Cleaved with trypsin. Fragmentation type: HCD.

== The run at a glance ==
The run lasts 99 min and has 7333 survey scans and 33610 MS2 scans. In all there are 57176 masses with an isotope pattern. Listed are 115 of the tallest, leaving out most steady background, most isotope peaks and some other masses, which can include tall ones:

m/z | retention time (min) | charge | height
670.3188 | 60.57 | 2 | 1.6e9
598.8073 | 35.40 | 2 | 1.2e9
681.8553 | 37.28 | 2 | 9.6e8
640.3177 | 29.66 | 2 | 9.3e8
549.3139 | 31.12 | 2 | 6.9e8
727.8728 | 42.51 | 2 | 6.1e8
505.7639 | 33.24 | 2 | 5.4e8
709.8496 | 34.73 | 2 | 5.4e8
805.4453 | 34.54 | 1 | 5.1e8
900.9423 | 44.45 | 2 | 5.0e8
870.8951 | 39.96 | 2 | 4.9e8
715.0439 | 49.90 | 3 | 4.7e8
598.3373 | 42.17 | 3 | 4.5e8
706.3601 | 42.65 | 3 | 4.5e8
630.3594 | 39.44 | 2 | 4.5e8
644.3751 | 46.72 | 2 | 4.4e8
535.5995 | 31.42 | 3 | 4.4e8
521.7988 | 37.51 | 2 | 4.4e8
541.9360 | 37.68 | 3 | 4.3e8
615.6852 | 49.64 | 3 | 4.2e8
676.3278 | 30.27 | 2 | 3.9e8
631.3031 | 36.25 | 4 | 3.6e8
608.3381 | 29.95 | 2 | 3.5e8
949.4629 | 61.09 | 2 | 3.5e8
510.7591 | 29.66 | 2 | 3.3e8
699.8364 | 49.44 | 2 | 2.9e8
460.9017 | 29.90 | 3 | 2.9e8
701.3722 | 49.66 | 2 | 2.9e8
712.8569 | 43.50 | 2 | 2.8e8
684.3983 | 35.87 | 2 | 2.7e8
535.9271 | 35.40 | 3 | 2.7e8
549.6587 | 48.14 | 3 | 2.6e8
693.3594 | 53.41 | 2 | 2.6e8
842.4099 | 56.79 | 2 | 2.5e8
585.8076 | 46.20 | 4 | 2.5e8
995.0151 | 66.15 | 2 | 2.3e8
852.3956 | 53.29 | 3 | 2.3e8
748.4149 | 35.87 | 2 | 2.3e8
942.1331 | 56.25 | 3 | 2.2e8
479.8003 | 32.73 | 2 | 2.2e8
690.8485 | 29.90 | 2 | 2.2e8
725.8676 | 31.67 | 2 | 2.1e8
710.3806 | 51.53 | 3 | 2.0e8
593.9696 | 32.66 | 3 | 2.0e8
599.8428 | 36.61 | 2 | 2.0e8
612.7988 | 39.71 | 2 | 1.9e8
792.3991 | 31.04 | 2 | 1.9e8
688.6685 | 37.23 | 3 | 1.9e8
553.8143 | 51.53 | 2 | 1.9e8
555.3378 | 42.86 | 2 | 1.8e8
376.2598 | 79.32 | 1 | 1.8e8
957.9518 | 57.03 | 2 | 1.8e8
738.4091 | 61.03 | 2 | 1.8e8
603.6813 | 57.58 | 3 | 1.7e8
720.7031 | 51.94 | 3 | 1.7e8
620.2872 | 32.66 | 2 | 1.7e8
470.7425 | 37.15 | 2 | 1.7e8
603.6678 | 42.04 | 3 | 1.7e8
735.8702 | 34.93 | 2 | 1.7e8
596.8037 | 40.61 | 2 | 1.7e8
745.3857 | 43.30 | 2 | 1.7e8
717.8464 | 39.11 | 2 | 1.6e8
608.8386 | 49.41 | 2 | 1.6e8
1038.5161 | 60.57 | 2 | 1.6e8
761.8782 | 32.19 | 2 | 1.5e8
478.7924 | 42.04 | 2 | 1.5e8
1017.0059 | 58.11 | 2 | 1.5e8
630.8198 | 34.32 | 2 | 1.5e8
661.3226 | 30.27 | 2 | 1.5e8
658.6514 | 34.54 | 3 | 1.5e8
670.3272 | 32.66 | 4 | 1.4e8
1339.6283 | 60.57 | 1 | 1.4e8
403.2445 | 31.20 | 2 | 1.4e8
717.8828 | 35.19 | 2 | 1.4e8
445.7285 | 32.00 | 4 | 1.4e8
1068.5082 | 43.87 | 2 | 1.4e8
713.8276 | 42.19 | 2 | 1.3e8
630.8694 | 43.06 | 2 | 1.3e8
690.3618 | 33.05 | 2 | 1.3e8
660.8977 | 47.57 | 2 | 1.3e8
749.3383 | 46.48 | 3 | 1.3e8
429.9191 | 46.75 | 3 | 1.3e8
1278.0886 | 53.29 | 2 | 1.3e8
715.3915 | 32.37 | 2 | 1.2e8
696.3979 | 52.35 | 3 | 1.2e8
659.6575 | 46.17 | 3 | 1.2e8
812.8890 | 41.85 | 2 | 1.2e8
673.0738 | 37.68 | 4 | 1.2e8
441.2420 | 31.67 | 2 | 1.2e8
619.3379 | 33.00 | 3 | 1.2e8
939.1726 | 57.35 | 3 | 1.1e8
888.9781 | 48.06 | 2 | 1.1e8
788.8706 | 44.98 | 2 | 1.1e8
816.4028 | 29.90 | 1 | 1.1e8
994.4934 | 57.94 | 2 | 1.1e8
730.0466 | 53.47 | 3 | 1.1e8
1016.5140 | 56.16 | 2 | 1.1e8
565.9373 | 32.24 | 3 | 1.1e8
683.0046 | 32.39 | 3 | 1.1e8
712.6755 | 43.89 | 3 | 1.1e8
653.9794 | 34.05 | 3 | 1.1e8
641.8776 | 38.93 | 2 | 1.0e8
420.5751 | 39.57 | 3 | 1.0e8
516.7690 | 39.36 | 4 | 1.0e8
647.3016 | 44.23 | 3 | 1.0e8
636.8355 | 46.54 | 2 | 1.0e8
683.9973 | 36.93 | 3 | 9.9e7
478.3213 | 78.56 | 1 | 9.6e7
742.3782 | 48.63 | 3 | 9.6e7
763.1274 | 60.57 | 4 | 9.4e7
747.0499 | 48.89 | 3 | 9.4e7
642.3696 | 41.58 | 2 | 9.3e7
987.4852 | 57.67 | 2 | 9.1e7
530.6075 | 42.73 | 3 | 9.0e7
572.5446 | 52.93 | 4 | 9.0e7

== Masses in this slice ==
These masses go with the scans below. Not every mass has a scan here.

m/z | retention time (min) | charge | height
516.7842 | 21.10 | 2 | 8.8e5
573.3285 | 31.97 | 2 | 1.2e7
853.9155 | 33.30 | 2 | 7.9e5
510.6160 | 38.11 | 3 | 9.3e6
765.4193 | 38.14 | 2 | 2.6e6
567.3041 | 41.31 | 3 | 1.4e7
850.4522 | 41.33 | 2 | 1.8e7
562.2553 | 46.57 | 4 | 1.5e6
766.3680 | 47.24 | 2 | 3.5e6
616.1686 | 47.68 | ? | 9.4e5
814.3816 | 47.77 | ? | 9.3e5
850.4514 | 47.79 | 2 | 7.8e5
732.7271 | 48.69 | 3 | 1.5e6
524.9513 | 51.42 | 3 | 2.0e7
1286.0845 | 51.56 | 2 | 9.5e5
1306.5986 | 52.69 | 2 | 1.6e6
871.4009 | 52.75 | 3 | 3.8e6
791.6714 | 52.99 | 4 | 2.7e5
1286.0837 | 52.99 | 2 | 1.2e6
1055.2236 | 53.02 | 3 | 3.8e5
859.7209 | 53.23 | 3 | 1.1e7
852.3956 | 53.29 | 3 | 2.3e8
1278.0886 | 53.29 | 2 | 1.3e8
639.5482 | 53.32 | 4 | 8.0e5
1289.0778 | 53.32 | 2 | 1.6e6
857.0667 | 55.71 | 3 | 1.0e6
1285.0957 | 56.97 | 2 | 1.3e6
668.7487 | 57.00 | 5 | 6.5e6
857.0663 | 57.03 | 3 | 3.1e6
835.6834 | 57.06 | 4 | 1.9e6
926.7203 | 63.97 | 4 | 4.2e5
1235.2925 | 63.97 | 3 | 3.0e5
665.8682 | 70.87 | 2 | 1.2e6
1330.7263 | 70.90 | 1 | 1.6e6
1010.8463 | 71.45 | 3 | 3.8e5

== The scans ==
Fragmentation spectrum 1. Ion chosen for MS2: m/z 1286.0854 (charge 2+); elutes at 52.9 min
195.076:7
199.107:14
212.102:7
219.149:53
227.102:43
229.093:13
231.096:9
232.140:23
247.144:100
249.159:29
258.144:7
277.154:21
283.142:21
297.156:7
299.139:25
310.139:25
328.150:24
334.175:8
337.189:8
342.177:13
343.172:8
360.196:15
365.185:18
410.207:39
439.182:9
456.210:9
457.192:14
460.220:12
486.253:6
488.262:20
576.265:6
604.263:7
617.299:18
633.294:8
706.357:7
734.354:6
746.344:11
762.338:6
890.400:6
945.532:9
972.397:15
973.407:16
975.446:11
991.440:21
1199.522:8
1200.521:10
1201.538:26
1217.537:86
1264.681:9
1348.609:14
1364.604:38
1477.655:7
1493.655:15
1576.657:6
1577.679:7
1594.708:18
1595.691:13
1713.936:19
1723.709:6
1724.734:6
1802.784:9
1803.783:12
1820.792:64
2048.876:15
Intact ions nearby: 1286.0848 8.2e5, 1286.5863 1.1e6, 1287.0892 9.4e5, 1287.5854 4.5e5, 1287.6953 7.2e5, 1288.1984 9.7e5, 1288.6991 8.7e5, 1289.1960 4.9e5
Peak annotations: none made
ID: none found

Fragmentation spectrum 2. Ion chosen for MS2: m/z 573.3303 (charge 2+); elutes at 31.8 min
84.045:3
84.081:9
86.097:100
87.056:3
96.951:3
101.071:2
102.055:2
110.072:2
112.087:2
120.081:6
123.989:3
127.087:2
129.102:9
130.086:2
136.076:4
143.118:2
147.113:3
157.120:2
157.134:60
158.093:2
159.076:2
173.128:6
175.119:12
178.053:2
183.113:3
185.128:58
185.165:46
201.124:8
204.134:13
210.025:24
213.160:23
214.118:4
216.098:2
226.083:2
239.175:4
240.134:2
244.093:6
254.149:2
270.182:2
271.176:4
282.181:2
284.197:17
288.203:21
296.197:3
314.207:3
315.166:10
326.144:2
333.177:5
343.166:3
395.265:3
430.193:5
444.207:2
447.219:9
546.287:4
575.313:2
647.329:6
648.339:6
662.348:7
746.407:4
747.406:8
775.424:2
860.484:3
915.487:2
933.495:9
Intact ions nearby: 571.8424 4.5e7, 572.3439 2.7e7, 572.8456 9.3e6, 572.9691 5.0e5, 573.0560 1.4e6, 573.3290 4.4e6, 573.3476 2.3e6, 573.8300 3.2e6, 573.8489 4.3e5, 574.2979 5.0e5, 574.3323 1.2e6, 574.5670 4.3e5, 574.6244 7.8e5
Peak annotations: 86.097 -> imm. L/I, 112.087 -> imm. R-NH3, 158.093 -> y1-NH3, 175.119 -> y1, 185.165 -> a2, 213.160 -> b2, 270.182 -> b3, 271.176 -> y2-NH3, 288.203 -> y2, 575.313 -> y5, 662.348 -> y6, 775.424 -> y7, 915.487 -> y9-H2O, 933.495 -> y9
ID: LVGTLSATDLR
Estimated confidence: 70%
Next best: LVGTISATDLR (prob. 25%)
Likely also present: AIVIVTVNEGK, charge 2, m/z 571.84; its peaks: 147.113 -> y1, 185.128 -> b2, 204.134 -> y2, 284.197 -> b3, 333.177 -> y3, 447.219 -> y4, 546.287 -> y5, 746.407 -> y7

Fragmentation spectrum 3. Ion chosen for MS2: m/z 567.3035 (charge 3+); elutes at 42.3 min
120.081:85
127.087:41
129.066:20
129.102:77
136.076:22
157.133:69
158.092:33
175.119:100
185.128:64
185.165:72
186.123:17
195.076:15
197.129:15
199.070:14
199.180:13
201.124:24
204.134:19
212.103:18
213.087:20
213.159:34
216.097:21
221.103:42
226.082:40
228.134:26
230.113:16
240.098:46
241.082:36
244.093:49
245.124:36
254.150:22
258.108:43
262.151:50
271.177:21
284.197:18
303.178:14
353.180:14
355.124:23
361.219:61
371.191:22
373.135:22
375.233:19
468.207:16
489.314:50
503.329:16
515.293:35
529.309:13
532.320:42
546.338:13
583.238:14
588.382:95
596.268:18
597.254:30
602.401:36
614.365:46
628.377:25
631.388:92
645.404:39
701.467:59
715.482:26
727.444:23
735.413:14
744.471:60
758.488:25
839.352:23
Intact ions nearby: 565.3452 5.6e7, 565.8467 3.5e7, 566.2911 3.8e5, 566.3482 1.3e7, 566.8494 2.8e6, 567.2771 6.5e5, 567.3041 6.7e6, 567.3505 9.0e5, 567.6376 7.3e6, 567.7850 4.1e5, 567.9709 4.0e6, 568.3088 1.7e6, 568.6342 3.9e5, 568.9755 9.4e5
Peak annotations: 158.092 -> y1-NH3, 175.119 -> y1, 230.113 -> a2, 240.098 -> b2-H2O, 241.082 -> b2-NH3, 245.124 -> y2-NH3, 258.108 -> b2, 262.151 -> y2, 353.180 -> b3-H2O, 355.124 -> int. NEE-H2O, 361.219 -> y3, 371.191 -> b3, 373.135 -> int. NEE, 468.207 -> b4-NH3, 515.293 -> y4-NH3, 532.320 -> y4, 596.268 -> b5-H2O, 597.254 -> b5-NH3, 614.365 -> y5-NH3, 631.388 -> y5, 727.444 -> y6-NH3, 744.471 -> y6, 839.352 -> b7-H2O
ID: QEINEENVIVK(+43.01)VSR
Estimated confidence: 90%

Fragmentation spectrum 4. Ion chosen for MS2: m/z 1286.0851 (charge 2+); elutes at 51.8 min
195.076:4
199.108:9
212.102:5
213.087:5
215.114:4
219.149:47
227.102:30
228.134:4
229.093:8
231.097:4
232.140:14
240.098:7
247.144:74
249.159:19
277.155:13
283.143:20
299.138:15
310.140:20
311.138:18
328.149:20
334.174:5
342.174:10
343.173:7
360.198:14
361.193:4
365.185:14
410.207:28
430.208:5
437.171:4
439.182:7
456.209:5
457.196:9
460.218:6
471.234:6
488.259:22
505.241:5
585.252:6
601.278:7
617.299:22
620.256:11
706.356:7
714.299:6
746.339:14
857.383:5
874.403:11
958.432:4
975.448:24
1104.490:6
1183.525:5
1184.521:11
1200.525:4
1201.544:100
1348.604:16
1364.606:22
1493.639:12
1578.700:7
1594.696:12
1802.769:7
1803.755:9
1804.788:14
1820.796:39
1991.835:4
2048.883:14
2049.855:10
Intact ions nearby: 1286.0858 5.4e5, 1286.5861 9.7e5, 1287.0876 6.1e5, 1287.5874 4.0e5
Peak annotations: none made
ID: not identified

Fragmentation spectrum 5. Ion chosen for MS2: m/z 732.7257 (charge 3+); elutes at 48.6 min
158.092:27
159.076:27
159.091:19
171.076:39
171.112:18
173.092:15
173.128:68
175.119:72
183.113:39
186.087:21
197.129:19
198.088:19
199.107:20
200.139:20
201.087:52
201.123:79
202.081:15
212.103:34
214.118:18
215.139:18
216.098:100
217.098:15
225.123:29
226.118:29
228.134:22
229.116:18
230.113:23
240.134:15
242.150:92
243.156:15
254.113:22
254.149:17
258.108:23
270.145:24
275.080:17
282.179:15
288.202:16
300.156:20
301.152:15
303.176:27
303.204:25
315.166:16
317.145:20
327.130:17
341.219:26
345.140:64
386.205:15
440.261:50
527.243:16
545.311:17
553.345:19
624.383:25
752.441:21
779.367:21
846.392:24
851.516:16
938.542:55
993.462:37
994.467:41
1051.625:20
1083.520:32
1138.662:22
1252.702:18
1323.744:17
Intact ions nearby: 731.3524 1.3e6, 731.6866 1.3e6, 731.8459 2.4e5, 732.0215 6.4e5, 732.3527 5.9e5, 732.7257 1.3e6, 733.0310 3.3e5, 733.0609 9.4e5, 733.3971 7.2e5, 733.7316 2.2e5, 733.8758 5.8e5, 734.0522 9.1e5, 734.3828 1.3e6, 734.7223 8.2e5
Peak annotations: 198.088 -> b3-H2O, 212.103 -> int. ASA-H2O, 216.098 -> b3, 217.098 -> b3 isotope, 230.113 -> int. ASA, 258.108 -> int. GAE, 300.156 -> int. AEV, 301.152 -> int. ASAA, 303.204 -> y3, 315.166 -> int. NSL, 317.145 -> a4, 327.130 -> b4-H2O, 345.140 -> b4, 386.205 -> int. ANSL, 440.261 -> y4, 527.243 -> b6-H2O, 553.345 -> y5, 624.383 -> y6, 752.441 -> y7, 851.516 -> y8, 938.542 -> y9, 1051.625 -> y10, 1138.662 -> y11, 1252.702 -> y12, 1323.744 -> y13
ID: SGAEVTVASAANSLSVQALHGVK
Estimated confidence: 99%
Likely also present: LQVVNC(+57.02)NGNTVFDGELEAGR, charge 3, m/z 731.35; its peaks: 175.119 -> y1, 242.150 -> b2, 303.176 -> y3, 341.219 -> b3, 846.392 -> y8, 993.462 -> y9

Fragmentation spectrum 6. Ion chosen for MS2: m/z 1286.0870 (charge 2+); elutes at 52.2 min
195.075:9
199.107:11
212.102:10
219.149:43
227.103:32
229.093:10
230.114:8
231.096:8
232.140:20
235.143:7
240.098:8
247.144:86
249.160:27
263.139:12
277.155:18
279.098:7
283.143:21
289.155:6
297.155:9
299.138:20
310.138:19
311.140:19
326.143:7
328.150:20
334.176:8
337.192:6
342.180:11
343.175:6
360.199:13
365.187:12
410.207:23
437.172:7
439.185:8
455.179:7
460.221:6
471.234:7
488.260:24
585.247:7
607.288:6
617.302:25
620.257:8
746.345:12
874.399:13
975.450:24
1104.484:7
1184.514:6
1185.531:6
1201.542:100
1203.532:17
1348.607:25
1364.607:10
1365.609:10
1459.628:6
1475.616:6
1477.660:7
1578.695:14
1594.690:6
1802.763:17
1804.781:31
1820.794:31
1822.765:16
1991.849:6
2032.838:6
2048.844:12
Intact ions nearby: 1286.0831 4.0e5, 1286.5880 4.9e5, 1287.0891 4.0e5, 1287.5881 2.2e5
Peak annotations: 199.107 -> int. PE-CO, 212.102 -> int. TQ-H2O, 219.149 -> a2, 227.103 -> int. PE, 229.093 -> int. GGN, 230.114 -> int. TQ, 231.096 -> int. ET, 232.140 -> y2, 247.144 -> b2, 249.160 -> int. YL-CO, 277.155 -> int. YL, 283.143 -> int. FY-CO, 310.138 -> int. PET-H2O, 311.140 -> int. FY, 328.150 -> int. PET, 334.176 -> int. YLG, 342.180 -> int. LGGN, 343.175 -> y3-NH3, 360.199 -> y3, 410.207 -> b3, 471.234 -> y4-NH3, 488.260 -> y4, 585.247 -> int. PETQE, 617.302 -> y5, 620.257 -> int. P(+15.99)ETEF, 746.345 -> y6, 874.399 -> y7, 975.450 -> y8, 1104.484 -> y9, 1184.514 -> y10-NH3, 1201.542 -> y10, 1348.607 -> y11, 1459.628 -> y12-H2O, 1477.660 -> y12, 1578.695 -> y13, 1802.763 -> y15-H2O, 1820.794 -> y15, 1991.849 -> y17, 2048.844 -> y18
ID: VFYLGGNP(+15.99)ETEFPETQEEQQGR
Estimated confidence: 70%

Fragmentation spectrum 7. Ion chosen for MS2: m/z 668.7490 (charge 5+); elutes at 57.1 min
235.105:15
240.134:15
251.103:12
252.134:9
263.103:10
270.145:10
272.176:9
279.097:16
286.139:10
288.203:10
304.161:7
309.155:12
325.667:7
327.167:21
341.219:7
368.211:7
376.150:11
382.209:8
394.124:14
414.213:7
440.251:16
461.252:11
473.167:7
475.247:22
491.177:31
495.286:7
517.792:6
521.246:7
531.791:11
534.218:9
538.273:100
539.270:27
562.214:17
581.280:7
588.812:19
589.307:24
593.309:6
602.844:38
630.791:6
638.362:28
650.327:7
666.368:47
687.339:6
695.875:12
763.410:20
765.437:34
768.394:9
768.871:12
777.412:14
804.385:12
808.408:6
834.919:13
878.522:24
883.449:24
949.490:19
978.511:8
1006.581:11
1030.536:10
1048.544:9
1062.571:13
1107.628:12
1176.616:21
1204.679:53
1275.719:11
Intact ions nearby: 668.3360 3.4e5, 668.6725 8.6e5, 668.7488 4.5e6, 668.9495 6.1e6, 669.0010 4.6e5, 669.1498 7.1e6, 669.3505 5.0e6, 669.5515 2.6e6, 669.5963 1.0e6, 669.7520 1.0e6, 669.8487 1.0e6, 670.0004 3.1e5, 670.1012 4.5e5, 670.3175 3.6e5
Peak annotations: 251.103 -> int. DY-CO, 252.134 -> int. PTA-H2O, 270.145 -> int. PTA, 279.097 -> int. DY, 286.139 -> b3, 304.161 -> y2, 309.155 -> int. PTQ-H2O, 327.167 -> int. PTQ, 341.219 -> int. LNI, 376.150 -> int. PDY, 394.124 -> int. DYD, 414.213 -> int. WLN, 440.251 -> int. PTQL, 491.177 -> int. PDYD, 495.286 -> y8-NH3++, 521.246 -> y4-NH3, 538.273 -> y4, 562.214 -> int. PDYDA, 589.307 -> y15+++, 593.309 -> int. PTAVSH, 602.844 -> y10++, 638.362 -> y11++, 666.368 -> y5, 695.875 -> y12++, 765.437 -> y6, 777.412 -> y13++, 834.919 -> y14++, 878.522 -> y7, 883.449 -> y15++, 1006.581 -> y8, 1030.536 -> b11-H2O, 1048.544 -> b11, 1107.628 -> y9, 1204.679 -> y10, 1275.719 -> y11
ID: EGVPTAVSHGLWLNIPDYDAPTQLVKPHER
Estimated confidence: 99%

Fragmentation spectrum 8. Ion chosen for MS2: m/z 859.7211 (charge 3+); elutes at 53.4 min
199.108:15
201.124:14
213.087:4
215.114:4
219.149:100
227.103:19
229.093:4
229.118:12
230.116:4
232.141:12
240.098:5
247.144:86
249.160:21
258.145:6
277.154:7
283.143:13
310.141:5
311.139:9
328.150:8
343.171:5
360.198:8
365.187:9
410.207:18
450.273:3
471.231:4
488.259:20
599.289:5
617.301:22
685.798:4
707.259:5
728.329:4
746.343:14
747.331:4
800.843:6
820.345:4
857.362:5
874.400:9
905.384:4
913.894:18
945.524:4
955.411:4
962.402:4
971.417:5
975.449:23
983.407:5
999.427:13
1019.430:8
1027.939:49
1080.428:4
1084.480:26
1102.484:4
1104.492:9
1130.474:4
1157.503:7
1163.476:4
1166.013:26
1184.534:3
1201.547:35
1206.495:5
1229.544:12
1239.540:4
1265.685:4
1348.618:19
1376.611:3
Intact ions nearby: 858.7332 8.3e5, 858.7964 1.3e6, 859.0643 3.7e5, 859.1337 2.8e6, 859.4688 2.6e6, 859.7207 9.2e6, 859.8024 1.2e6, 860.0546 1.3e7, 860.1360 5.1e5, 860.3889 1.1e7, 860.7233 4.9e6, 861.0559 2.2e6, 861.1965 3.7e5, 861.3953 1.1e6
Peak annotations: 199.108 -> int. PE-CO, 215.114 -> y2-NH3, 219.149 -> a2, 227.103 -> int. PE, 229.093 -> int. GGN, 230.116 -> int. TQ, 232.141 -> y2, 247.144 -> b2, 249.160 -> int. YL-CO, 277.154 -> int. YL, 283.143 -> int. FY-CO, 310.141 -> int. PET-H2O, 311.139 -> int. FY, 328.150 -> int. PET, 343.171 -> y3-NH3, 360.198 -> y3, 410.207 -> b3, 471.231 -> y4-NH3, 488.259 -> y4, 599.289 -> y5-H2O, 617.301 -> y5, 728.329 -> y6-H2O, 746.343 -> y6, 800.843 -> y13++, 874.400 -> y7, 905.384 -> y15-NH3++, 913.894 -> y15++, 962.402 -> y16-NH3++, 975.449 -> y8, 999.427 -> y17++, 1019.430 -> y18-NH3++, 1027.939 -> y18++, 1084.480 -> y19++, 1104.492 -> y9, 1157.503 -> y20-NH3++, 1166.013 -> y20++, 1201.547 -> y10, 1229.544 -> b11, 1239.540 -> y21++, 1348.618 -> y11, 1376.611 -> b12
ID: VFYLGGNPETEFPETQEEQQGR with a sodium ion in place of a proton (+21.982 Da) (unlocalised)
Estimated confidence: 90%

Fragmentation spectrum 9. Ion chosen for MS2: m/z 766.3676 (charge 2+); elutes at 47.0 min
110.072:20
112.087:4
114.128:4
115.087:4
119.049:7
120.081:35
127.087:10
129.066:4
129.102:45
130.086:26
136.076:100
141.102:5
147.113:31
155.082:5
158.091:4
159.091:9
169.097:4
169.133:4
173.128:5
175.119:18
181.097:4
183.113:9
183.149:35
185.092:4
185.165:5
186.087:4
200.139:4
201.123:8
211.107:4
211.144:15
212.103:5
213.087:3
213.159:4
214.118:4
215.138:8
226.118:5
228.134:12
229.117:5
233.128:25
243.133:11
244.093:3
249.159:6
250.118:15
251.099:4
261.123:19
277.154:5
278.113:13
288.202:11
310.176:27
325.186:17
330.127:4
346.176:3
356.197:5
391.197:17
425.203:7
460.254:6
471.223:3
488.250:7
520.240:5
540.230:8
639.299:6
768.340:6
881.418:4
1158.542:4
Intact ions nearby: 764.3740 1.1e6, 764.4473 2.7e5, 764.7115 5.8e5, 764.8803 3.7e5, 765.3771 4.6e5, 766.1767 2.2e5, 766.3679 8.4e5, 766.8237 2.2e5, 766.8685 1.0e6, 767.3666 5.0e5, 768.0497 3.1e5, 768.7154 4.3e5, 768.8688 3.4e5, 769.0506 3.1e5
Peak annotations: 129.102 -> y1-H2O, 130.086 -> y1-NH3, 136.076 -> imm. Y, 147.113 -> y1, 233.128 -> a2, 261.123 -> b2, 310.176 -> y2, 325.186 -> int. PIN, 330.127 -> int. VDD, 356.197 -> b3-H2O, 391.197 -> int. INY, 425.203 -> y3, 460.254 -> a4, 471.223 -> b4-NH3, 488.250 -> b4, 520.240 -> int. NYIE, 540.230 -> y4, 639.299 -> y5, 768.340 -> y6, 881.418 -> y7
ID: YPINYIEVDDYK
Estimated confidence: 99%

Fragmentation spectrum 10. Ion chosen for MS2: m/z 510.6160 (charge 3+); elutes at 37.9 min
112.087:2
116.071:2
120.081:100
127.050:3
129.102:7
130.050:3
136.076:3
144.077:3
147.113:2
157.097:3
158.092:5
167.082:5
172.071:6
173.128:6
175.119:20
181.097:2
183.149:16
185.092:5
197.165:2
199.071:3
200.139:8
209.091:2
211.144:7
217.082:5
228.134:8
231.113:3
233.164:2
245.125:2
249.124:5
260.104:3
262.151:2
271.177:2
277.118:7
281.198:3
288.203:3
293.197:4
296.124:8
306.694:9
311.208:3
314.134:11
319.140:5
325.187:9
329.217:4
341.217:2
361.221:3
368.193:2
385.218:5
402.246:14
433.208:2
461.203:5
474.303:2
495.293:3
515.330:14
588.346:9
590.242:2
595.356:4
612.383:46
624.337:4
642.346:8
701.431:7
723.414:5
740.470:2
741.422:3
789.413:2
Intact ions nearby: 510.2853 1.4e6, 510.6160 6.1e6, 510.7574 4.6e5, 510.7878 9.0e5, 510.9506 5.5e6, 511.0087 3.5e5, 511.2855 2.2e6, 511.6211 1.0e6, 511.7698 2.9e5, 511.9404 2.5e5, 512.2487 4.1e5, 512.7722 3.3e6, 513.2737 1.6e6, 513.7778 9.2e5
Peak annotations: 112.087 -> imm. R-NH3, 120.081 -> imm. F, 157.097 -> int. PS-CO, 158.092 -> y1-NH3, 167.082 -> int. PS-H2O, 175.119 -> y1, 183.149 -> int. LP-CO, 185.092 -> int. PS, 199.071 -> int. SE-H2O, 200.139 -> int. IN-CO, 211.144 -> int. LP, 217.082 -> int. SE, 228.134 -> int. IN, 249.124 -> int. EF-CO, 271.177 -> y2-NH3, 277.118 -> int. EF, 288.203 -> y2, 296.124 -> int. PSE-H2O, 306.694 -> y5++, 311.208 -> b3-H2O, 314.134 -> int. PSE, 325.187 -> int. PIN, 329.217 -> b3, 341.217 -> int. INL, 385.218 -> y3-NH3, 402.246 -> y3, 461.203 -> int. PSEF, 495.293 -> b5-H2O, 515.330 -> y4, 590.242 -> int. PSEFE, 595.356 -> y5-NH3, 612.383 -> y5, 624.337 -> b6-H2O, 642.346 -> b6, 723.414 -> y6-H2O, 741.422 -> y6, 789.413 -> b7
ID: KSLPSEFEPINLR
Estimated confidence: 99%

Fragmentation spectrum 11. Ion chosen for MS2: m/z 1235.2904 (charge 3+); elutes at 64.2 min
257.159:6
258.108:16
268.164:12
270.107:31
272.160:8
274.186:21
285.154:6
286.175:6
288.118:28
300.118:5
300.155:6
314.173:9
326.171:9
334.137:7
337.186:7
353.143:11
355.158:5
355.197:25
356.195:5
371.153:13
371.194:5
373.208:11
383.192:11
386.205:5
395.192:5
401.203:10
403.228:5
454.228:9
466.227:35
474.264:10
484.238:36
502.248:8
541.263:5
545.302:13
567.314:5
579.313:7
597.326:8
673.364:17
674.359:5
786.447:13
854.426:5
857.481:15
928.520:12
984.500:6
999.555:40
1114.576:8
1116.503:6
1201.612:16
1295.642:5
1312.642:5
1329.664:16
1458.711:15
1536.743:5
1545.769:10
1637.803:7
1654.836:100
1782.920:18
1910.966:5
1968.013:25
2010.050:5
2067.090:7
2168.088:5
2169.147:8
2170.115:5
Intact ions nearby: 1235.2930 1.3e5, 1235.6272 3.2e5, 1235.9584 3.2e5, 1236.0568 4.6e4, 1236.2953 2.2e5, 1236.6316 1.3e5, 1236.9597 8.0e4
Peak annotations: 257.159 -> y2-NH3, 258.108 -> int. EQ, 268.164 -> int. ALT-H2O, 270.107 -> b3-H2O, 272.160 -> int. SAL, 274.186 -> y2, 285.154 -> int. VGQ, 286.175 -> int. ALT, 288.118 -> b3, 300.155 -> int. IGE, 326.171 -> int. PVE, 337.186 -> y6++, 371.194 -> int. IGEA, 373.208 -> a4, 383.192 -> b4-H2O, 386.205 -> y3-NH3, 401.203 -> b4, 403.228 -> y3, 454.228 -> int. PVEQ, 474.264 -> y4, 484.238 -> b5-H2O, 502.248 -> b5, 541.263 -> int. PVEQS, 545.302 -> y5, 597.326 -> b6-H2O, 673.364 -> y6, 786.447 -> y7, 854.426 -> b9-H2O, 857.481 -> y8, 928.520 -> y9, 984.500 -> y19++, 999.555 -> y10, 1114.576 -> b11, 1201.612 -> y12, 1295.642 -> b25++, 1312.642 -> y13-NH3, 1329.664 -> y13, 1458.711 -> y14, 1536.743 -> b15, 1637.803 -> b16, 1654.836 -> y16, 1782.920 -> y17, 1910.966 -> y18, 1968.013 -> y19, 2067.090 -> y20, 2168.088 -> y21
ID: ESALTIGEALEATSYTVGQKPVEQSDAAAIQAAEVR
Estimated confidence: 99%

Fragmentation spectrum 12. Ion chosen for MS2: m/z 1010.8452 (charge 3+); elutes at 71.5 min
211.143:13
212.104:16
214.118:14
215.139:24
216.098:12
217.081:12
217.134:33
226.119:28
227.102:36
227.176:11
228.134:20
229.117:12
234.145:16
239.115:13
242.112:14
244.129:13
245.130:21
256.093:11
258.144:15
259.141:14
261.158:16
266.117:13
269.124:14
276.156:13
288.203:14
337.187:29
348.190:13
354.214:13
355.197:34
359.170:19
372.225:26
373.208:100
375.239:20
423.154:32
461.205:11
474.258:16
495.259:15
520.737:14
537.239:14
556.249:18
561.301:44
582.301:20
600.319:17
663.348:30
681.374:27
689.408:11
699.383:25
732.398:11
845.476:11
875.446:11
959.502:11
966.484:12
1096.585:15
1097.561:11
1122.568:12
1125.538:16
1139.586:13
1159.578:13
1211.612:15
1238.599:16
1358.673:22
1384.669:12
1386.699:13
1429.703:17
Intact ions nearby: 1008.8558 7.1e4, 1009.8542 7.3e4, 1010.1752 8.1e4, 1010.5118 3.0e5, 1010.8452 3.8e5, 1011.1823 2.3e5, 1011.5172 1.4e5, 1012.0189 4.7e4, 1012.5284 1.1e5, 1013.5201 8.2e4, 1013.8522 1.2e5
Peak annotations: 227.176 -> b2, 663.348 -> b12++, 1211.612 -> b22-NH3++
ID: IILLTTHSMDEADELGDRIAIMADGSLK at M+2
Estimated confidence: 40%

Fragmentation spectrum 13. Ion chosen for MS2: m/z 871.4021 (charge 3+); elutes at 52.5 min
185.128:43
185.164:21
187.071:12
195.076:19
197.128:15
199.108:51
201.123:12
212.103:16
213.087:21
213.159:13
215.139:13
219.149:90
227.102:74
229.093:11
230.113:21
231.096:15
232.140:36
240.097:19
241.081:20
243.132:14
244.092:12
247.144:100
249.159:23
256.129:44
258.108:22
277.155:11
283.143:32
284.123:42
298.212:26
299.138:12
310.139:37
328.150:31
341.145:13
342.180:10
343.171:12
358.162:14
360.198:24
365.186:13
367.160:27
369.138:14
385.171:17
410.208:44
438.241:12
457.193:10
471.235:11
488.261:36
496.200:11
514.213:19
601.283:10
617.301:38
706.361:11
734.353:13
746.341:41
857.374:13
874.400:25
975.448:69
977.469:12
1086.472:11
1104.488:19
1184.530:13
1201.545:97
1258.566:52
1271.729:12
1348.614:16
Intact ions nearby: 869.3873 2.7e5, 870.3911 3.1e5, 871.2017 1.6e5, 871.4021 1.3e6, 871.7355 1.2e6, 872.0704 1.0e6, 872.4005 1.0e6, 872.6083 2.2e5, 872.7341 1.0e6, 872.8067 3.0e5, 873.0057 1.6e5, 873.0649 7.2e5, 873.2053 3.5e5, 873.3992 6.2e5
Relative to scan 8, this peptide measures about 35.04 Da heavier. The peaks in common include that scan's y4, y5, y6, y7, y8, y9, y10 and y11.
Peak annotations: 199.108 -> int. PE-CO, 212.103 -> int. NP, 213.087 -> int. ET-H2O, 219.149 -> a2, 227.102 -> int. PE, 229.093 -> int. GGN, 230.113 -> int. TQ, 231.096 -> int. ET, 232.140 -> y2, 240.097 -> int. QE-H2O, 247.144 -> b2, 249.159 -> int. YL-CO, 258.108 -> int. QE, 277.155 -> int. YL, 310.139 -> int. PET-H2O, 328.150 -> int. PET, 341.145 -> int. NPE, 342.180 -> int. LGGN, 343.171 -> y3-NH3, 360.198 -> y3, 410.208 -> b3, 471.235 -> y4-NH3, 488.261 -> y4, 514.213 -> int. PETE(+57.02), 601.283 -> y10++, 617.301 -> y5, 734.353 -> b7-NH3, 746.341 -> y6, 857.374 -> y7-NH3, 874.400 -> y7, 975.448 -> y8, 977.469 -> b9, 1086.472 -> y9-H2O, 1104.488 -> y9, 1184.530 -> y10-NH3, 1201.545 -> y10, 1348.614 -> y11
ID: VFYLGGNPETE(+57.02)FPETQEEQQGR
Estimated confidence: 55%
Next best: VFYLGGNPE(+57.02)TEFPETQEEQQGR (prob. 20%)

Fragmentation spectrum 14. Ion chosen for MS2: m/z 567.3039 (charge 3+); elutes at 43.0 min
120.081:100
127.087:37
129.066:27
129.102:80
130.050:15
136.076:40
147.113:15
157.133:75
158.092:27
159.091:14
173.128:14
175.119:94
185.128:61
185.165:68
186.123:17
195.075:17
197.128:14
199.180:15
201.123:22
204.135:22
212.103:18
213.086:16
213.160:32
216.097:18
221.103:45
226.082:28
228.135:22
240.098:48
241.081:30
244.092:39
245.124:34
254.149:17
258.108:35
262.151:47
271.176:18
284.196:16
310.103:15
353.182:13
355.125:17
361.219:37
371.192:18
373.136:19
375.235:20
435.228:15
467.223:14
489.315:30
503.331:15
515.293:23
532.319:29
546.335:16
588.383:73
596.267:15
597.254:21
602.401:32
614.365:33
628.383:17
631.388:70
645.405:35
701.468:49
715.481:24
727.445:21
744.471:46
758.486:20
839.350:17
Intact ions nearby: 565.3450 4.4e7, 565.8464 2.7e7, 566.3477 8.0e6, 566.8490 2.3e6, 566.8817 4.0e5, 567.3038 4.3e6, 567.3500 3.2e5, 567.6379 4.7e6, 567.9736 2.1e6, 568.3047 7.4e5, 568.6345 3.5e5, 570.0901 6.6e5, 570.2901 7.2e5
The same precursor as scan 3. Shared peaks include scan 3's b2, b3, y1, y2, y3, y4, y5 and y6.
Peak annotations: 158.092 -> y1-NH3, 175.119 -> y1, 240.098 -> b2-H2O, 241.081 -> b2-NH3, 245.124 -> y2-NH3, 258.108 -> b2, 262.151 -> y2, 353.182 -> b3-H2O, 355.125 -> int. NEE-H2O, 361.219 -> y3, 371.192 -> b3, 373.136 -> int. NEE, 467.223 -> b4-H2O, 515.293 -> y4-NH3, 532.319 -> y4, 596.267 -> b5-H2O, 597.254 -> b5-NH3, 614.365 -> y5-NH3, 631.388 -> y5, 727.445 -> y6-NH3, 744.471 -> y6, 839.350 -> b7-H2O
ID: QEINEENVIVK(+43.01)VSR
Estimated confidence: 90%

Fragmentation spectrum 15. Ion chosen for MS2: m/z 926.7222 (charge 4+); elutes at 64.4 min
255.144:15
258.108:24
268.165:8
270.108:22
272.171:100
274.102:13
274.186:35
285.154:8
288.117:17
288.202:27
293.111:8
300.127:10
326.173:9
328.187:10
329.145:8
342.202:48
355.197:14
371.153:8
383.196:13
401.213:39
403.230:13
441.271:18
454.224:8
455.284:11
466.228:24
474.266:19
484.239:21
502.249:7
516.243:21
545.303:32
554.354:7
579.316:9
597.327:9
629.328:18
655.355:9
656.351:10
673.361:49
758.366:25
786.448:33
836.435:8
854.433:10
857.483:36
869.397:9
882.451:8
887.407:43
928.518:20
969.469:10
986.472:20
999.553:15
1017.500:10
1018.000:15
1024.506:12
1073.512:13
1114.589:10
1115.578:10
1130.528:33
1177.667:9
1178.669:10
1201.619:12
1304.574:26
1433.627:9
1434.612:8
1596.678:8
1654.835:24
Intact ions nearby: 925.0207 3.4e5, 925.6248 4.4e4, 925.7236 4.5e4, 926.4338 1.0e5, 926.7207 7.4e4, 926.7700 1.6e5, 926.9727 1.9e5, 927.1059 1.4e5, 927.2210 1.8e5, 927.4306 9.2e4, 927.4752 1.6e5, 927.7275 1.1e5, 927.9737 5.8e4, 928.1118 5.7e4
Same neutral mass as scan 11, in a different charge state and at about the same time. The peaks in common include scan 11's y5, y6, y7, y8, y9, y10, y12 and y16.
Peak annotations: 258.108 -> int. GEA, 270.108 -> b3-H2O, 274.102 -> int. SDA, 274.186 -> y2, 285.154 -> int. VGQ, 288.117 -> b3, 326.173 -> int. PVE, 329.145 -> int. DAAA, 383.196 -> b4-H2O, 403.230 -> y3, 474.266 -> y4, 484.239 -> b5-H2O, 502.249 -> b5, 545.303 -> y5, 597.327 -> b6-H2O, 655.355 -> y6-H2O, 673.361 -> y6, 786.448 -> y7, 854.433 -> b9-H2O, 857.483 -> y8, 928.518 -> y9, 999.553 -> y10, 1114.589 -> y11, 1201.619 -> y12, 1654.835 -> y16
ID: ESALTIGEALEATSYTVGQKPVEQSDAAAIQAAEVR
Estimated confidence: 90%

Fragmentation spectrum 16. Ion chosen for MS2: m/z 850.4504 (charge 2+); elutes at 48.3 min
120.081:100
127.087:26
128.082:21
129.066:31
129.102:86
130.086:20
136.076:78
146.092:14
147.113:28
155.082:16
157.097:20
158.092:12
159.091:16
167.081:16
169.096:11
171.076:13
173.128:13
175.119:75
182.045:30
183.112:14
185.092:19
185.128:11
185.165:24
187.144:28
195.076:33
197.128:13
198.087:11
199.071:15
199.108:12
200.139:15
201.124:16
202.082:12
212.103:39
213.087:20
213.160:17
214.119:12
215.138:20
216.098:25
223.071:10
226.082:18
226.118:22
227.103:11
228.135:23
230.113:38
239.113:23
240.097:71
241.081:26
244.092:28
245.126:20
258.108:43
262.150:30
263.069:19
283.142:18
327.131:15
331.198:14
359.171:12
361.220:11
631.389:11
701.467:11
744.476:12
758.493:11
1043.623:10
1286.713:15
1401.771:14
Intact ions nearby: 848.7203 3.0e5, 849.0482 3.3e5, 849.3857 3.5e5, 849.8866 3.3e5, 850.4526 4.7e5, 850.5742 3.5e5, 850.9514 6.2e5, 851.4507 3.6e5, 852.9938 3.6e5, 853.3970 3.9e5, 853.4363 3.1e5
Peak annotations: none made
ID: no reliable match

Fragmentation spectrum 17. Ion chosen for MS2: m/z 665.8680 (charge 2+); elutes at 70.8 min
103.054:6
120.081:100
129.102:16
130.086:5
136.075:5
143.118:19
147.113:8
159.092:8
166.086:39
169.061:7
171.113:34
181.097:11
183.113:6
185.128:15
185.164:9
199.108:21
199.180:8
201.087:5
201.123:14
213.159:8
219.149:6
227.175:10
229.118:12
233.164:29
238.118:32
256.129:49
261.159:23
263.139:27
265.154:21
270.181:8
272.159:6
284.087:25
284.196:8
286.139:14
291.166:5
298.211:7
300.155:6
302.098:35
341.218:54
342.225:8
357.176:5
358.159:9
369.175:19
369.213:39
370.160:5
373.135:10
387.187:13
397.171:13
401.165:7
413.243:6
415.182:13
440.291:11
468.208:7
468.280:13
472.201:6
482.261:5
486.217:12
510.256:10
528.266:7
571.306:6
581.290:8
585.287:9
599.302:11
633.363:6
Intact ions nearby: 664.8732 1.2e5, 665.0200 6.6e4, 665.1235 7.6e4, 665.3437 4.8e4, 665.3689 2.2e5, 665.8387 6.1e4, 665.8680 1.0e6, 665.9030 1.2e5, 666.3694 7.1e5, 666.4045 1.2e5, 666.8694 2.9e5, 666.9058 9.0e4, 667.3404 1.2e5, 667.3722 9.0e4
Peak annotations: 120.081 -> imm. F, 166.086 -> y1, 169.061 -> b2-H2O, 238.118 -> int. PTG-H2O, 256.129 -> int. PTG, 265.154 -> y2, 270.181 -> int. GIV, 272.159 -> int. TGI, 284.087 -> b3-H2O, 284.196 -> int. IAV, 286.139 -> int. GDI, 298.211 -> int. IIA, 302.098 -> b3, 369.213 -> int. AVPT, 387.187 -> a4, 397.171 -> b4-H2O, 415.182 -> b4, 468.280 -> int. PTGIV, 510.256 -> b5-H2O, 528.266 -> b5, 571.306 -> a6, 581.290 -> b6-H2O, 599.302 -> b6, 633.363 -> y6
ID: EGDIIAVPTGIVF
Estimated confidence: 99%

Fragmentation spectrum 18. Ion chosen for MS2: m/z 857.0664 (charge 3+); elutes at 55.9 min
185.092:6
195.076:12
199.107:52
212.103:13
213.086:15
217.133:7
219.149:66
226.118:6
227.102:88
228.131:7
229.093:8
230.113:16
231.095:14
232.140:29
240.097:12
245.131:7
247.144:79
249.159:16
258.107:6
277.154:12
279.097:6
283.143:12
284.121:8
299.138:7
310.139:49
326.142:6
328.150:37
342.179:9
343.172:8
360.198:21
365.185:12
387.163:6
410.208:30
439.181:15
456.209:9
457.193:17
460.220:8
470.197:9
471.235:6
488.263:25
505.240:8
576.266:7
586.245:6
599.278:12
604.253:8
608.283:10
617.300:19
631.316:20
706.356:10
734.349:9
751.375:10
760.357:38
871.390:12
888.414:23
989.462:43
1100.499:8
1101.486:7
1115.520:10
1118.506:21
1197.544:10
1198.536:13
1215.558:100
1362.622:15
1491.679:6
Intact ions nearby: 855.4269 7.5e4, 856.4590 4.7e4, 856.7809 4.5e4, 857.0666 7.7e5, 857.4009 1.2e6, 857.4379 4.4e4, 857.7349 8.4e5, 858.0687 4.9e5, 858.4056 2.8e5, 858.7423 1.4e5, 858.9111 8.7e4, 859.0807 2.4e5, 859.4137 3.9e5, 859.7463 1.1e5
Against scan 8, the neutral mass is about 7.96 Da lighter. Shared peaks include that scan's b2, b3, y2, y3 and y5.
Peak annotations: 199.107 -> int. PE-CO, 212.103 -> int. NP, 213.086 -> int. ET-H2O, 219.149 -> a2, 227.102 -> int. PE, 229.093 -> int. GGN, 230.113 -> int. TQ, 231.095 -> int. ET, 232.140 -> y2, 240.097 -> int. EQ-H2O, 247.144 -> b2, 249.159 -> int. YL-CO, 258.107 -> int. EQ, 277.154 -> int. YL, 310.139 -> int. PET-H2O, 326.142 -> int. GGNP, 328.150 -> int. PET, 342.179 -> int. LGGN, 343.172 -> y3-NH3, 360.198 -> y3, 410.208 -> b3, 456.209 -> int. PETQ, 457.193 -> int. PETE, 471.235 -> y4-NH3, 608.283 -> y10++, 617.300 -> y5, 734.349 -> b7-NH3, 751.375 -> b7, 760.357 -> y6, 871.390 -> y7-NH3, 888.414 -> y7, 989.462 -> y8, 1100.499 -> y9-H2O, 1101.486 -> y9-NH3, 1118.506 -> y9, 1197.544 -> y10-H2O, 1198.536 -> y10-NH3, 1215.558 -> y10, 1362.622 -> y11, 1491.679 -> y12
ID: VFYLGGNPETEFPETQE(+14.02)EQQGR
Estimated confidence: 55%
Next best: VFYLGGNPETEFPETQEE(+14.02)QQGR (prob. 30%)

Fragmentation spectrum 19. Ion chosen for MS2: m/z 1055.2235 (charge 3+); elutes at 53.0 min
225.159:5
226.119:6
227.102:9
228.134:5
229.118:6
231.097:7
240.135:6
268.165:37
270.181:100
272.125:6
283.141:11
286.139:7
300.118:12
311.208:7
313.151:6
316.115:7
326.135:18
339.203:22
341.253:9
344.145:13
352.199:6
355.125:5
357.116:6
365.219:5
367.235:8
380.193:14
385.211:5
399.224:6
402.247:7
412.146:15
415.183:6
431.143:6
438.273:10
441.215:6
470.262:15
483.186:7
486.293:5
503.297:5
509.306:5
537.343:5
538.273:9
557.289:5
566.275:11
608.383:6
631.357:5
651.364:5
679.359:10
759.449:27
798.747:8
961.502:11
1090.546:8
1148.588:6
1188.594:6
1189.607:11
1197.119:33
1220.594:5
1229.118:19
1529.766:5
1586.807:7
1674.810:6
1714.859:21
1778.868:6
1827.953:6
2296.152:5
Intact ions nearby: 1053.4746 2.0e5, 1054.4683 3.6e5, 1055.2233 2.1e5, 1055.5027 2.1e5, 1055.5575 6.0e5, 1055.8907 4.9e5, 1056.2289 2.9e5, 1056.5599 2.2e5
Peak annotations: 228.134 -> int. GAV, 240.135 -> int. AAP, 268.165 -> int. AVP, 270.181 -> b3, 283.141 -> int. PGQ, 339.203 -> int. PVAA, 367.235 -> int. VAVP, 380.193 -> int. PPGQ, 402.247 -> y4, 503.297 -> y5, 566.275 -> int. PPGQW, 631.357 -> y6, 679.359 -> int. PPGQWI, 759.449 -> y7, 961.502 -> y9, 1090.546 -> y10, 1189.607 -> y11, 1197.119 -> y24-CH4SO++, 1220.594 -> y24-NH3++, 1229.118 -> y24++, 1586.807 -> y16-CH4SO, 1778.868 -> y18, 1827.953 -> y19-CH4SO
ID: VVAVPVAAPPGQWIGAGGSM(+15.99)IVESDKQTGAVR
Estimated confidence: 90%

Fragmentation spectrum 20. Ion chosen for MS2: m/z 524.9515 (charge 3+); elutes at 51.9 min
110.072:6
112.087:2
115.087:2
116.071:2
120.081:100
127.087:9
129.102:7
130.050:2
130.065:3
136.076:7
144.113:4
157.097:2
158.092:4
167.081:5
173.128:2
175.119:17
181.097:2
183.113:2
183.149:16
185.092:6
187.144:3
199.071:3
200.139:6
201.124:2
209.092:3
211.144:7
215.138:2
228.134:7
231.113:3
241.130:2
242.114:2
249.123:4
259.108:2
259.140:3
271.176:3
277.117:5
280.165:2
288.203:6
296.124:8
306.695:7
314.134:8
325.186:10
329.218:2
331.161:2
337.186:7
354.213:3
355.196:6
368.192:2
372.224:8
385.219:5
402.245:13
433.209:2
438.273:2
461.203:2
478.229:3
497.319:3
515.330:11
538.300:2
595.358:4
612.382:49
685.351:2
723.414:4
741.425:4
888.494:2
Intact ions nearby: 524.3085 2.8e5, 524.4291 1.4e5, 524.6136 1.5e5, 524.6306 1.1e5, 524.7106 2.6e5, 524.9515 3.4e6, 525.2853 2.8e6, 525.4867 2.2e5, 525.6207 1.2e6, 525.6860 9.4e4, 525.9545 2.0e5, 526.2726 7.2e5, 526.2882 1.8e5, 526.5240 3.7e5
Relative to scan 10, the neutral mass is about 43.01 Da heavier. Shared peaks include scan 10's y1, y2, y3, y4, y5, y5++ and y6. Moved by the same mass: scan 10's b3 to 372.224, b6 to 685.351.
Peak annotations: 112.087 -> imm. R-NH3, 120.081 -> imm. F, 144.113 -> a1, 157.097 -> int. PS-CO, 158.092 -> y1-NH3, 167.081 -> int. PS-H2O, 173.128 -> int. SL-CO, 175.119 -> y1, 183.113 -> int. SL-H2O, 183.149 -> int. LP-CO, 185.092 -> int. PS, 200.139 -> int. IN-CO, 201.124 -> int. SL, 211.144 -> int. LP, 228.134 -> int. IN, 241.130 -> b2-H2O, 242.114 -> b2-NH3, 249.123 -> int. EF-CO, 259.108 -> int. EF-H2O, 259.140 -> b2, 271.176 -> y2-NH3, 277.117 -> int. EF, 288.203 -> y2, 296.124 -> int. PSE-H2O, 306.695 -> y5++, 314.134 -> int. PSE, 325.186 -> int. PIN, 354.213 -> b3-H2O, 355.196 -> b3-NH3, 372.224 -> b3, 385.219 -> y3-NH3, 402.245 -> y3, 438.273 -> int. PINL, 461.203 -> int. PSEF, 497.319 -> y4-H2O, 515.330 -> y4, 538.300 -> b5-H2O, 595.358 -> y5-NH3, 612.382 -> y5, 685.351 -> b6, 723.414 -> y6-H2O, 741.425 -> y6, 888.494 -> y7
ID: (+43.01)-KSLPSEFEPINLR
Estimated confidence: 65%
Next best: K(+43.01)SLPSEFEPINLR (prob. 25%)

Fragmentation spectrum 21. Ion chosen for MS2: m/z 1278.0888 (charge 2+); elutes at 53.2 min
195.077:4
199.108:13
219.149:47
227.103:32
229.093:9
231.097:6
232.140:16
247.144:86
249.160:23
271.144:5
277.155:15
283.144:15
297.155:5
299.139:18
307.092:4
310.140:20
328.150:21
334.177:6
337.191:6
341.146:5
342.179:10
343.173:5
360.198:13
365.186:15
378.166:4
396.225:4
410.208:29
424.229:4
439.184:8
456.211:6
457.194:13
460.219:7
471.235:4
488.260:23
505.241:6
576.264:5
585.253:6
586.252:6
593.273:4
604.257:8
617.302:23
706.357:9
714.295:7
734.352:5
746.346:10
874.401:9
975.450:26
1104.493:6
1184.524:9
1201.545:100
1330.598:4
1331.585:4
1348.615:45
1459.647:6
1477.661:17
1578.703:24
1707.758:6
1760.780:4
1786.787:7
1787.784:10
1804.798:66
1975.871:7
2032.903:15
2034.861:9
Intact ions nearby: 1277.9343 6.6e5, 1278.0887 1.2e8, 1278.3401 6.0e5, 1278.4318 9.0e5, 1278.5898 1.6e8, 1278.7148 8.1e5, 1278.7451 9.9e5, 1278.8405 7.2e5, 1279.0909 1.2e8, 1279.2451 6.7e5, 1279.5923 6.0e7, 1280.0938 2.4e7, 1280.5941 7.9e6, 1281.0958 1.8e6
Compared with scan 8, this peptide measures about 21.98 Da lighter. Recurring here: that scan's y4, y5, y6, y7, y8, y9, y10 and y11.
Peak annotations: 199.108 -> int. PE-CO, 219.149 -> a2, 227.103 -> int. PE, 229.093 -> int. GGN, 231.097 -> int. ET, 232.140 -> y2, 247.144 -> b2, 249.160 -> int. YL-CO, 277.155 -> int. YL, 310.140 -> int. PET-H2O, 328.150 -> int. PET, 334.177 -> int. YLG, 341.146 -> int. NPE, 342.179 -> int. LGGN, 343.173 -> y3-NH3, 360.198 -> y3, 378.166 -> int. TEF, 410.208 -> b3, 456.211 -> int. PETQ, 457.194 -> int. PETE, 471.235 -> y4-NH3, 488.260 -> y4, 585.253 -> int. PETQE, 617.302 -> y5, 714.295 -> int. PETQEE, 734.352 -> b7-NH3, 746.346 -> y6, 874.401 -> y7, 975.450 -> y8, 1104.493 -> y9, 1184.524 -> y10-NH3, 1201.545 -> y10, 1330.598 -> y11-H2O, 1331.585 -> y11-NH3, 1348.615 -> y11, 1459.647 -> y12-H2O, 1477.661 -> y12, 1578.703 -> y13, 1707.758 -> y14, 1786.787 -> y15-H2O, 1787.784 -> y15-NH3, 1804.798 -> y15, 1975.871 -> y17, 2032.903 -> y18
ID: VFYLGGNPETEFPETQEEQQGR
Estimated confidence: 99%

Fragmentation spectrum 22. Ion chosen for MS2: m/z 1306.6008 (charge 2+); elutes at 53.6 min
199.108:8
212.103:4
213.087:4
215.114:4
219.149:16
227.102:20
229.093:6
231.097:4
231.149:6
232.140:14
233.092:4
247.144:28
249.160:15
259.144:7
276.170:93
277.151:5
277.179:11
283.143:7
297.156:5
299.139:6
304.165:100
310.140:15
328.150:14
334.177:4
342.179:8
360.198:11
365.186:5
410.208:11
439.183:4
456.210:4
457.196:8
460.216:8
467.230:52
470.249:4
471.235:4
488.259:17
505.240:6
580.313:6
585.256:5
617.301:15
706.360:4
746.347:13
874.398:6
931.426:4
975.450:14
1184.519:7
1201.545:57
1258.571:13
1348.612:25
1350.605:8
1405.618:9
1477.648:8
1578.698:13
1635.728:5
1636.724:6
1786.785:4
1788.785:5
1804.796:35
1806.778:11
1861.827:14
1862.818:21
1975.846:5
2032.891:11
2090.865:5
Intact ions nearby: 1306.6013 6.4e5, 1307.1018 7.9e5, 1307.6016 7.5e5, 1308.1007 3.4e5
Compared with scan 21, the neutral mass is about 57.02 Da heavier. Recurring here: scan 21's y8, y10, y11, y12, y13, y15, y17 and y18. Moved by the same mass: that scan's b2 to 304.165, b3 to 467.230.
Peak annotations: 199.108 -> int. PE-CO, 212.103 -> int. NP, 213.087 -> int. ET-H2O, 215.114 -> y2-NH3, 227.102 -> int. PE, 229.093 -> int. GGN, 231.097 -> int. ET, 232.140 -> y2, 276.170 -> a2, 304.165 -> b2, 310.140 -> int. PET-H2O, 328.150 -> int. PET, 334.177 -> int. YLG, 342.179 -> int. LGGN, 360.198 -> y3, 456.210 -> int. PETQ, 457.196 -> int. PETE, 467.230 -> b3, 470.249 -> y4-H2O, 471.235 -> y4-NH3, 488.259 -> y4, 580.313 -> b4, 617.301 -> y5, 746.347 -> y6, 874.398 -> y7, 975.450 -> y8, 1184.519 -> y10-NH3, 1201.545 -> y10, 1348.612 -> y11, 1477.648 -> y12, 1578.698 -> y13, 1786.785 -> y15-H2O, 1804.796 -> y15, 1975.846 -> y17, 2032.891 -> y18
ID: (+57.02)-VFYLGGNPETEFPETQEEQQGR
Estimated confidence: 70%

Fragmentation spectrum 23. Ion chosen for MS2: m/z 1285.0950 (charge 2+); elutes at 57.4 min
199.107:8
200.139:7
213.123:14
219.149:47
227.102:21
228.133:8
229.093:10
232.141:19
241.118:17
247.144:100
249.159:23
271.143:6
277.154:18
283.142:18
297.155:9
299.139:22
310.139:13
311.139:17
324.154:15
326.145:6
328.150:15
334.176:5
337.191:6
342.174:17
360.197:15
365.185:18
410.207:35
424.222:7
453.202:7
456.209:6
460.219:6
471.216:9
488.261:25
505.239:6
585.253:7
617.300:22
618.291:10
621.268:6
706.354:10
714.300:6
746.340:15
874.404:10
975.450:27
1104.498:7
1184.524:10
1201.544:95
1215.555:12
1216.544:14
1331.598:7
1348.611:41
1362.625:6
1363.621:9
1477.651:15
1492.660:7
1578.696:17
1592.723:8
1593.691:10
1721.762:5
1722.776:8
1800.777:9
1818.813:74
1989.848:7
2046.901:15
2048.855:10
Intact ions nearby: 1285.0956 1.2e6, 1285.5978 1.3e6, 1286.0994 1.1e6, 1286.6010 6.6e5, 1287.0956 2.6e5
Compared with scan 21, this peptide measures about 14.01 Da heavier. The peaks in common include scan 21's y6, y7, y8, y9, y10, y11, y12 and y13. Shifted by that mass: that scan's y14 to 1721.762, y15 to 1818.813, y18 to 2046.901.
Peak annotations: 199.107 -> int. PE-CO, 213.123 -> int. PE(+14.02)-CO, 219.149 -> a2, 227.102 -> int. PE, 228.133 -> int. LGG, 229.093 -> int. GGN, 232.141 -> y2, 241.118 -> int. PE(+14.02), 247.144 -> b2, 249.159 -> int. YL-CO, 277.154 -> int. YL, 283.142 -> int. FY-CO, 310.139 -> int. PET-H2O, 311.139 -> int. FY, 326.145 -> int. GGNP, 328.150 -> int. PET, 334.176 -> int. YLG, 360.197 -> y3, 410.207 -> b3, 424.222 -> int. FYL, 456.209 -> int. NPE(+14.02)T, 488.261 -> y4, 585.253 -> int. PETQE, 617.300 -> y5, 746.340 -> y6, 874.404 -> y7, 975.450 -> y8, 1104.498 -> y9, 1184.524 -> y10-NH3, 1201.544 -> y10, 1331.598 -> y11-NH3, 1348.611 -> y11, 1477.651 -> y12, 1578.696 -> y13, 1721.762 -> y14, 1722.776 -> y14 isotope, 1818.813 -> y15, 2046.901 -> y18
ID: VFYLGGNPE(+14.02)TEFPETQEEQQGR
Estimated confidence: 85%

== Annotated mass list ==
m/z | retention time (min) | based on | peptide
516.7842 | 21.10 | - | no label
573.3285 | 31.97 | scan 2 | LVGTLSATDLR (I or L uncertain)
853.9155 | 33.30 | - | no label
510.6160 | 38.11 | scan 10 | KSLPSEFEPINLR
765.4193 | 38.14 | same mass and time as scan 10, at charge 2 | KSLPSEFEPINLR
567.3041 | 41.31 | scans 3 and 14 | QEINEENVIVK(+43.01)VSR
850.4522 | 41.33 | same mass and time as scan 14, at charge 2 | QEINEENVIVK(+43.01)VSR
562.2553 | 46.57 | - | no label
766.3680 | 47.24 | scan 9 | YPINYIEVDDYK
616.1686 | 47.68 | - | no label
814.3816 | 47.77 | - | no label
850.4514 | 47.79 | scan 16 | no label
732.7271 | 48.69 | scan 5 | SGAEVTVASAANSLSVQALHGVK
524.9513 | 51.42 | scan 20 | (+43.01)-KSLPSEFEPINLR (site uncertain)
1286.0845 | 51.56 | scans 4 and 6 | VFYLGGNP(+15.99)ETEFPETQEEQQGR (uncertain)
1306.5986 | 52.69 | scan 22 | (+57.02)-VFYLGGNPETEFPETQEEQQGR (uncertain)
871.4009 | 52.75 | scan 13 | VFYLGGNPETE(+57.02)FPETQEEQQGR (uncertain)
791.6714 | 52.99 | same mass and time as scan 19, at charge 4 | VVAVPVAAPPGQWIGAGGSM(+15.99)IVESDKQTGAVR
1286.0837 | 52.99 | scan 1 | no label
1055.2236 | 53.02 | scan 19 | VVAVPVAAPPGQWIGAGGSM(+15.99)IVESDKQTGAVR
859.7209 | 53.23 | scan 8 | VFYLGGNPETEFPETQEEQQGR and a sodium ion in place of a proton (+21.982 Da), position not fixed by the fragments
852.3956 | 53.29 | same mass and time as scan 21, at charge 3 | VFYLGGNPETEFPETQEEQQGR
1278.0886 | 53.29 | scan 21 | VFYLGGNPETEFPETQEEQQGR
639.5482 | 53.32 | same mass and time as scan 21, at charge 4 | VFYLGGNPETEFPETQEEQQGR
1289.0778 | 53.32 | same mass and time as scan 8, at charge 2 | VFYLGGNPETEFPETQEEQQGR plus a sodium ion in place of a proton (+21.982 Da), site not determined
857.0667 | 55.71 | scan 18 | VFYLGGNPETEFPETQE(+14.02)EQQGR (site uncertain)
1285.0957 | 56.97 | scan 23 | VFYLGGNPE(+14.02)TEFPETQEEQQGR
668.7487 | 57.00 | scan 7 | EGVPTAVSHGLWLNIPDYDAPTQLVKPHER
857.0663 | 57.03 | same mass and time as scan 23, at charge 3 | VFYLGGNPE(+14.02)TEFPETQEEQQGR
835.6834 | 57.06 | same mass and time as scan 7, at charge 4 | EGVPTAVSHGLWLNIPDYDAPTQLVKPHER
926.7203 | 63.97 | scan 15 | ESALTIGEALEATSYTVGQKPVEQSDAAAIQAAEVR
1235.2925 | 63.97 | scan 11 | ESALTIGEALEATSYTVGQKPVEQSDAAAIQAAEVR
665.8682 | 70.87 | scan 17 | EGDIIAVPTGIVF
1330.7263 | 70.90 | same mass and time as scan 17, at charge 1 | EGDIIAVPTGIVF
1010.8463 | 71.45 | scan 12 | IILLTTHSMDEADELGDRIAIMADGSLK at M+2 (only a guess)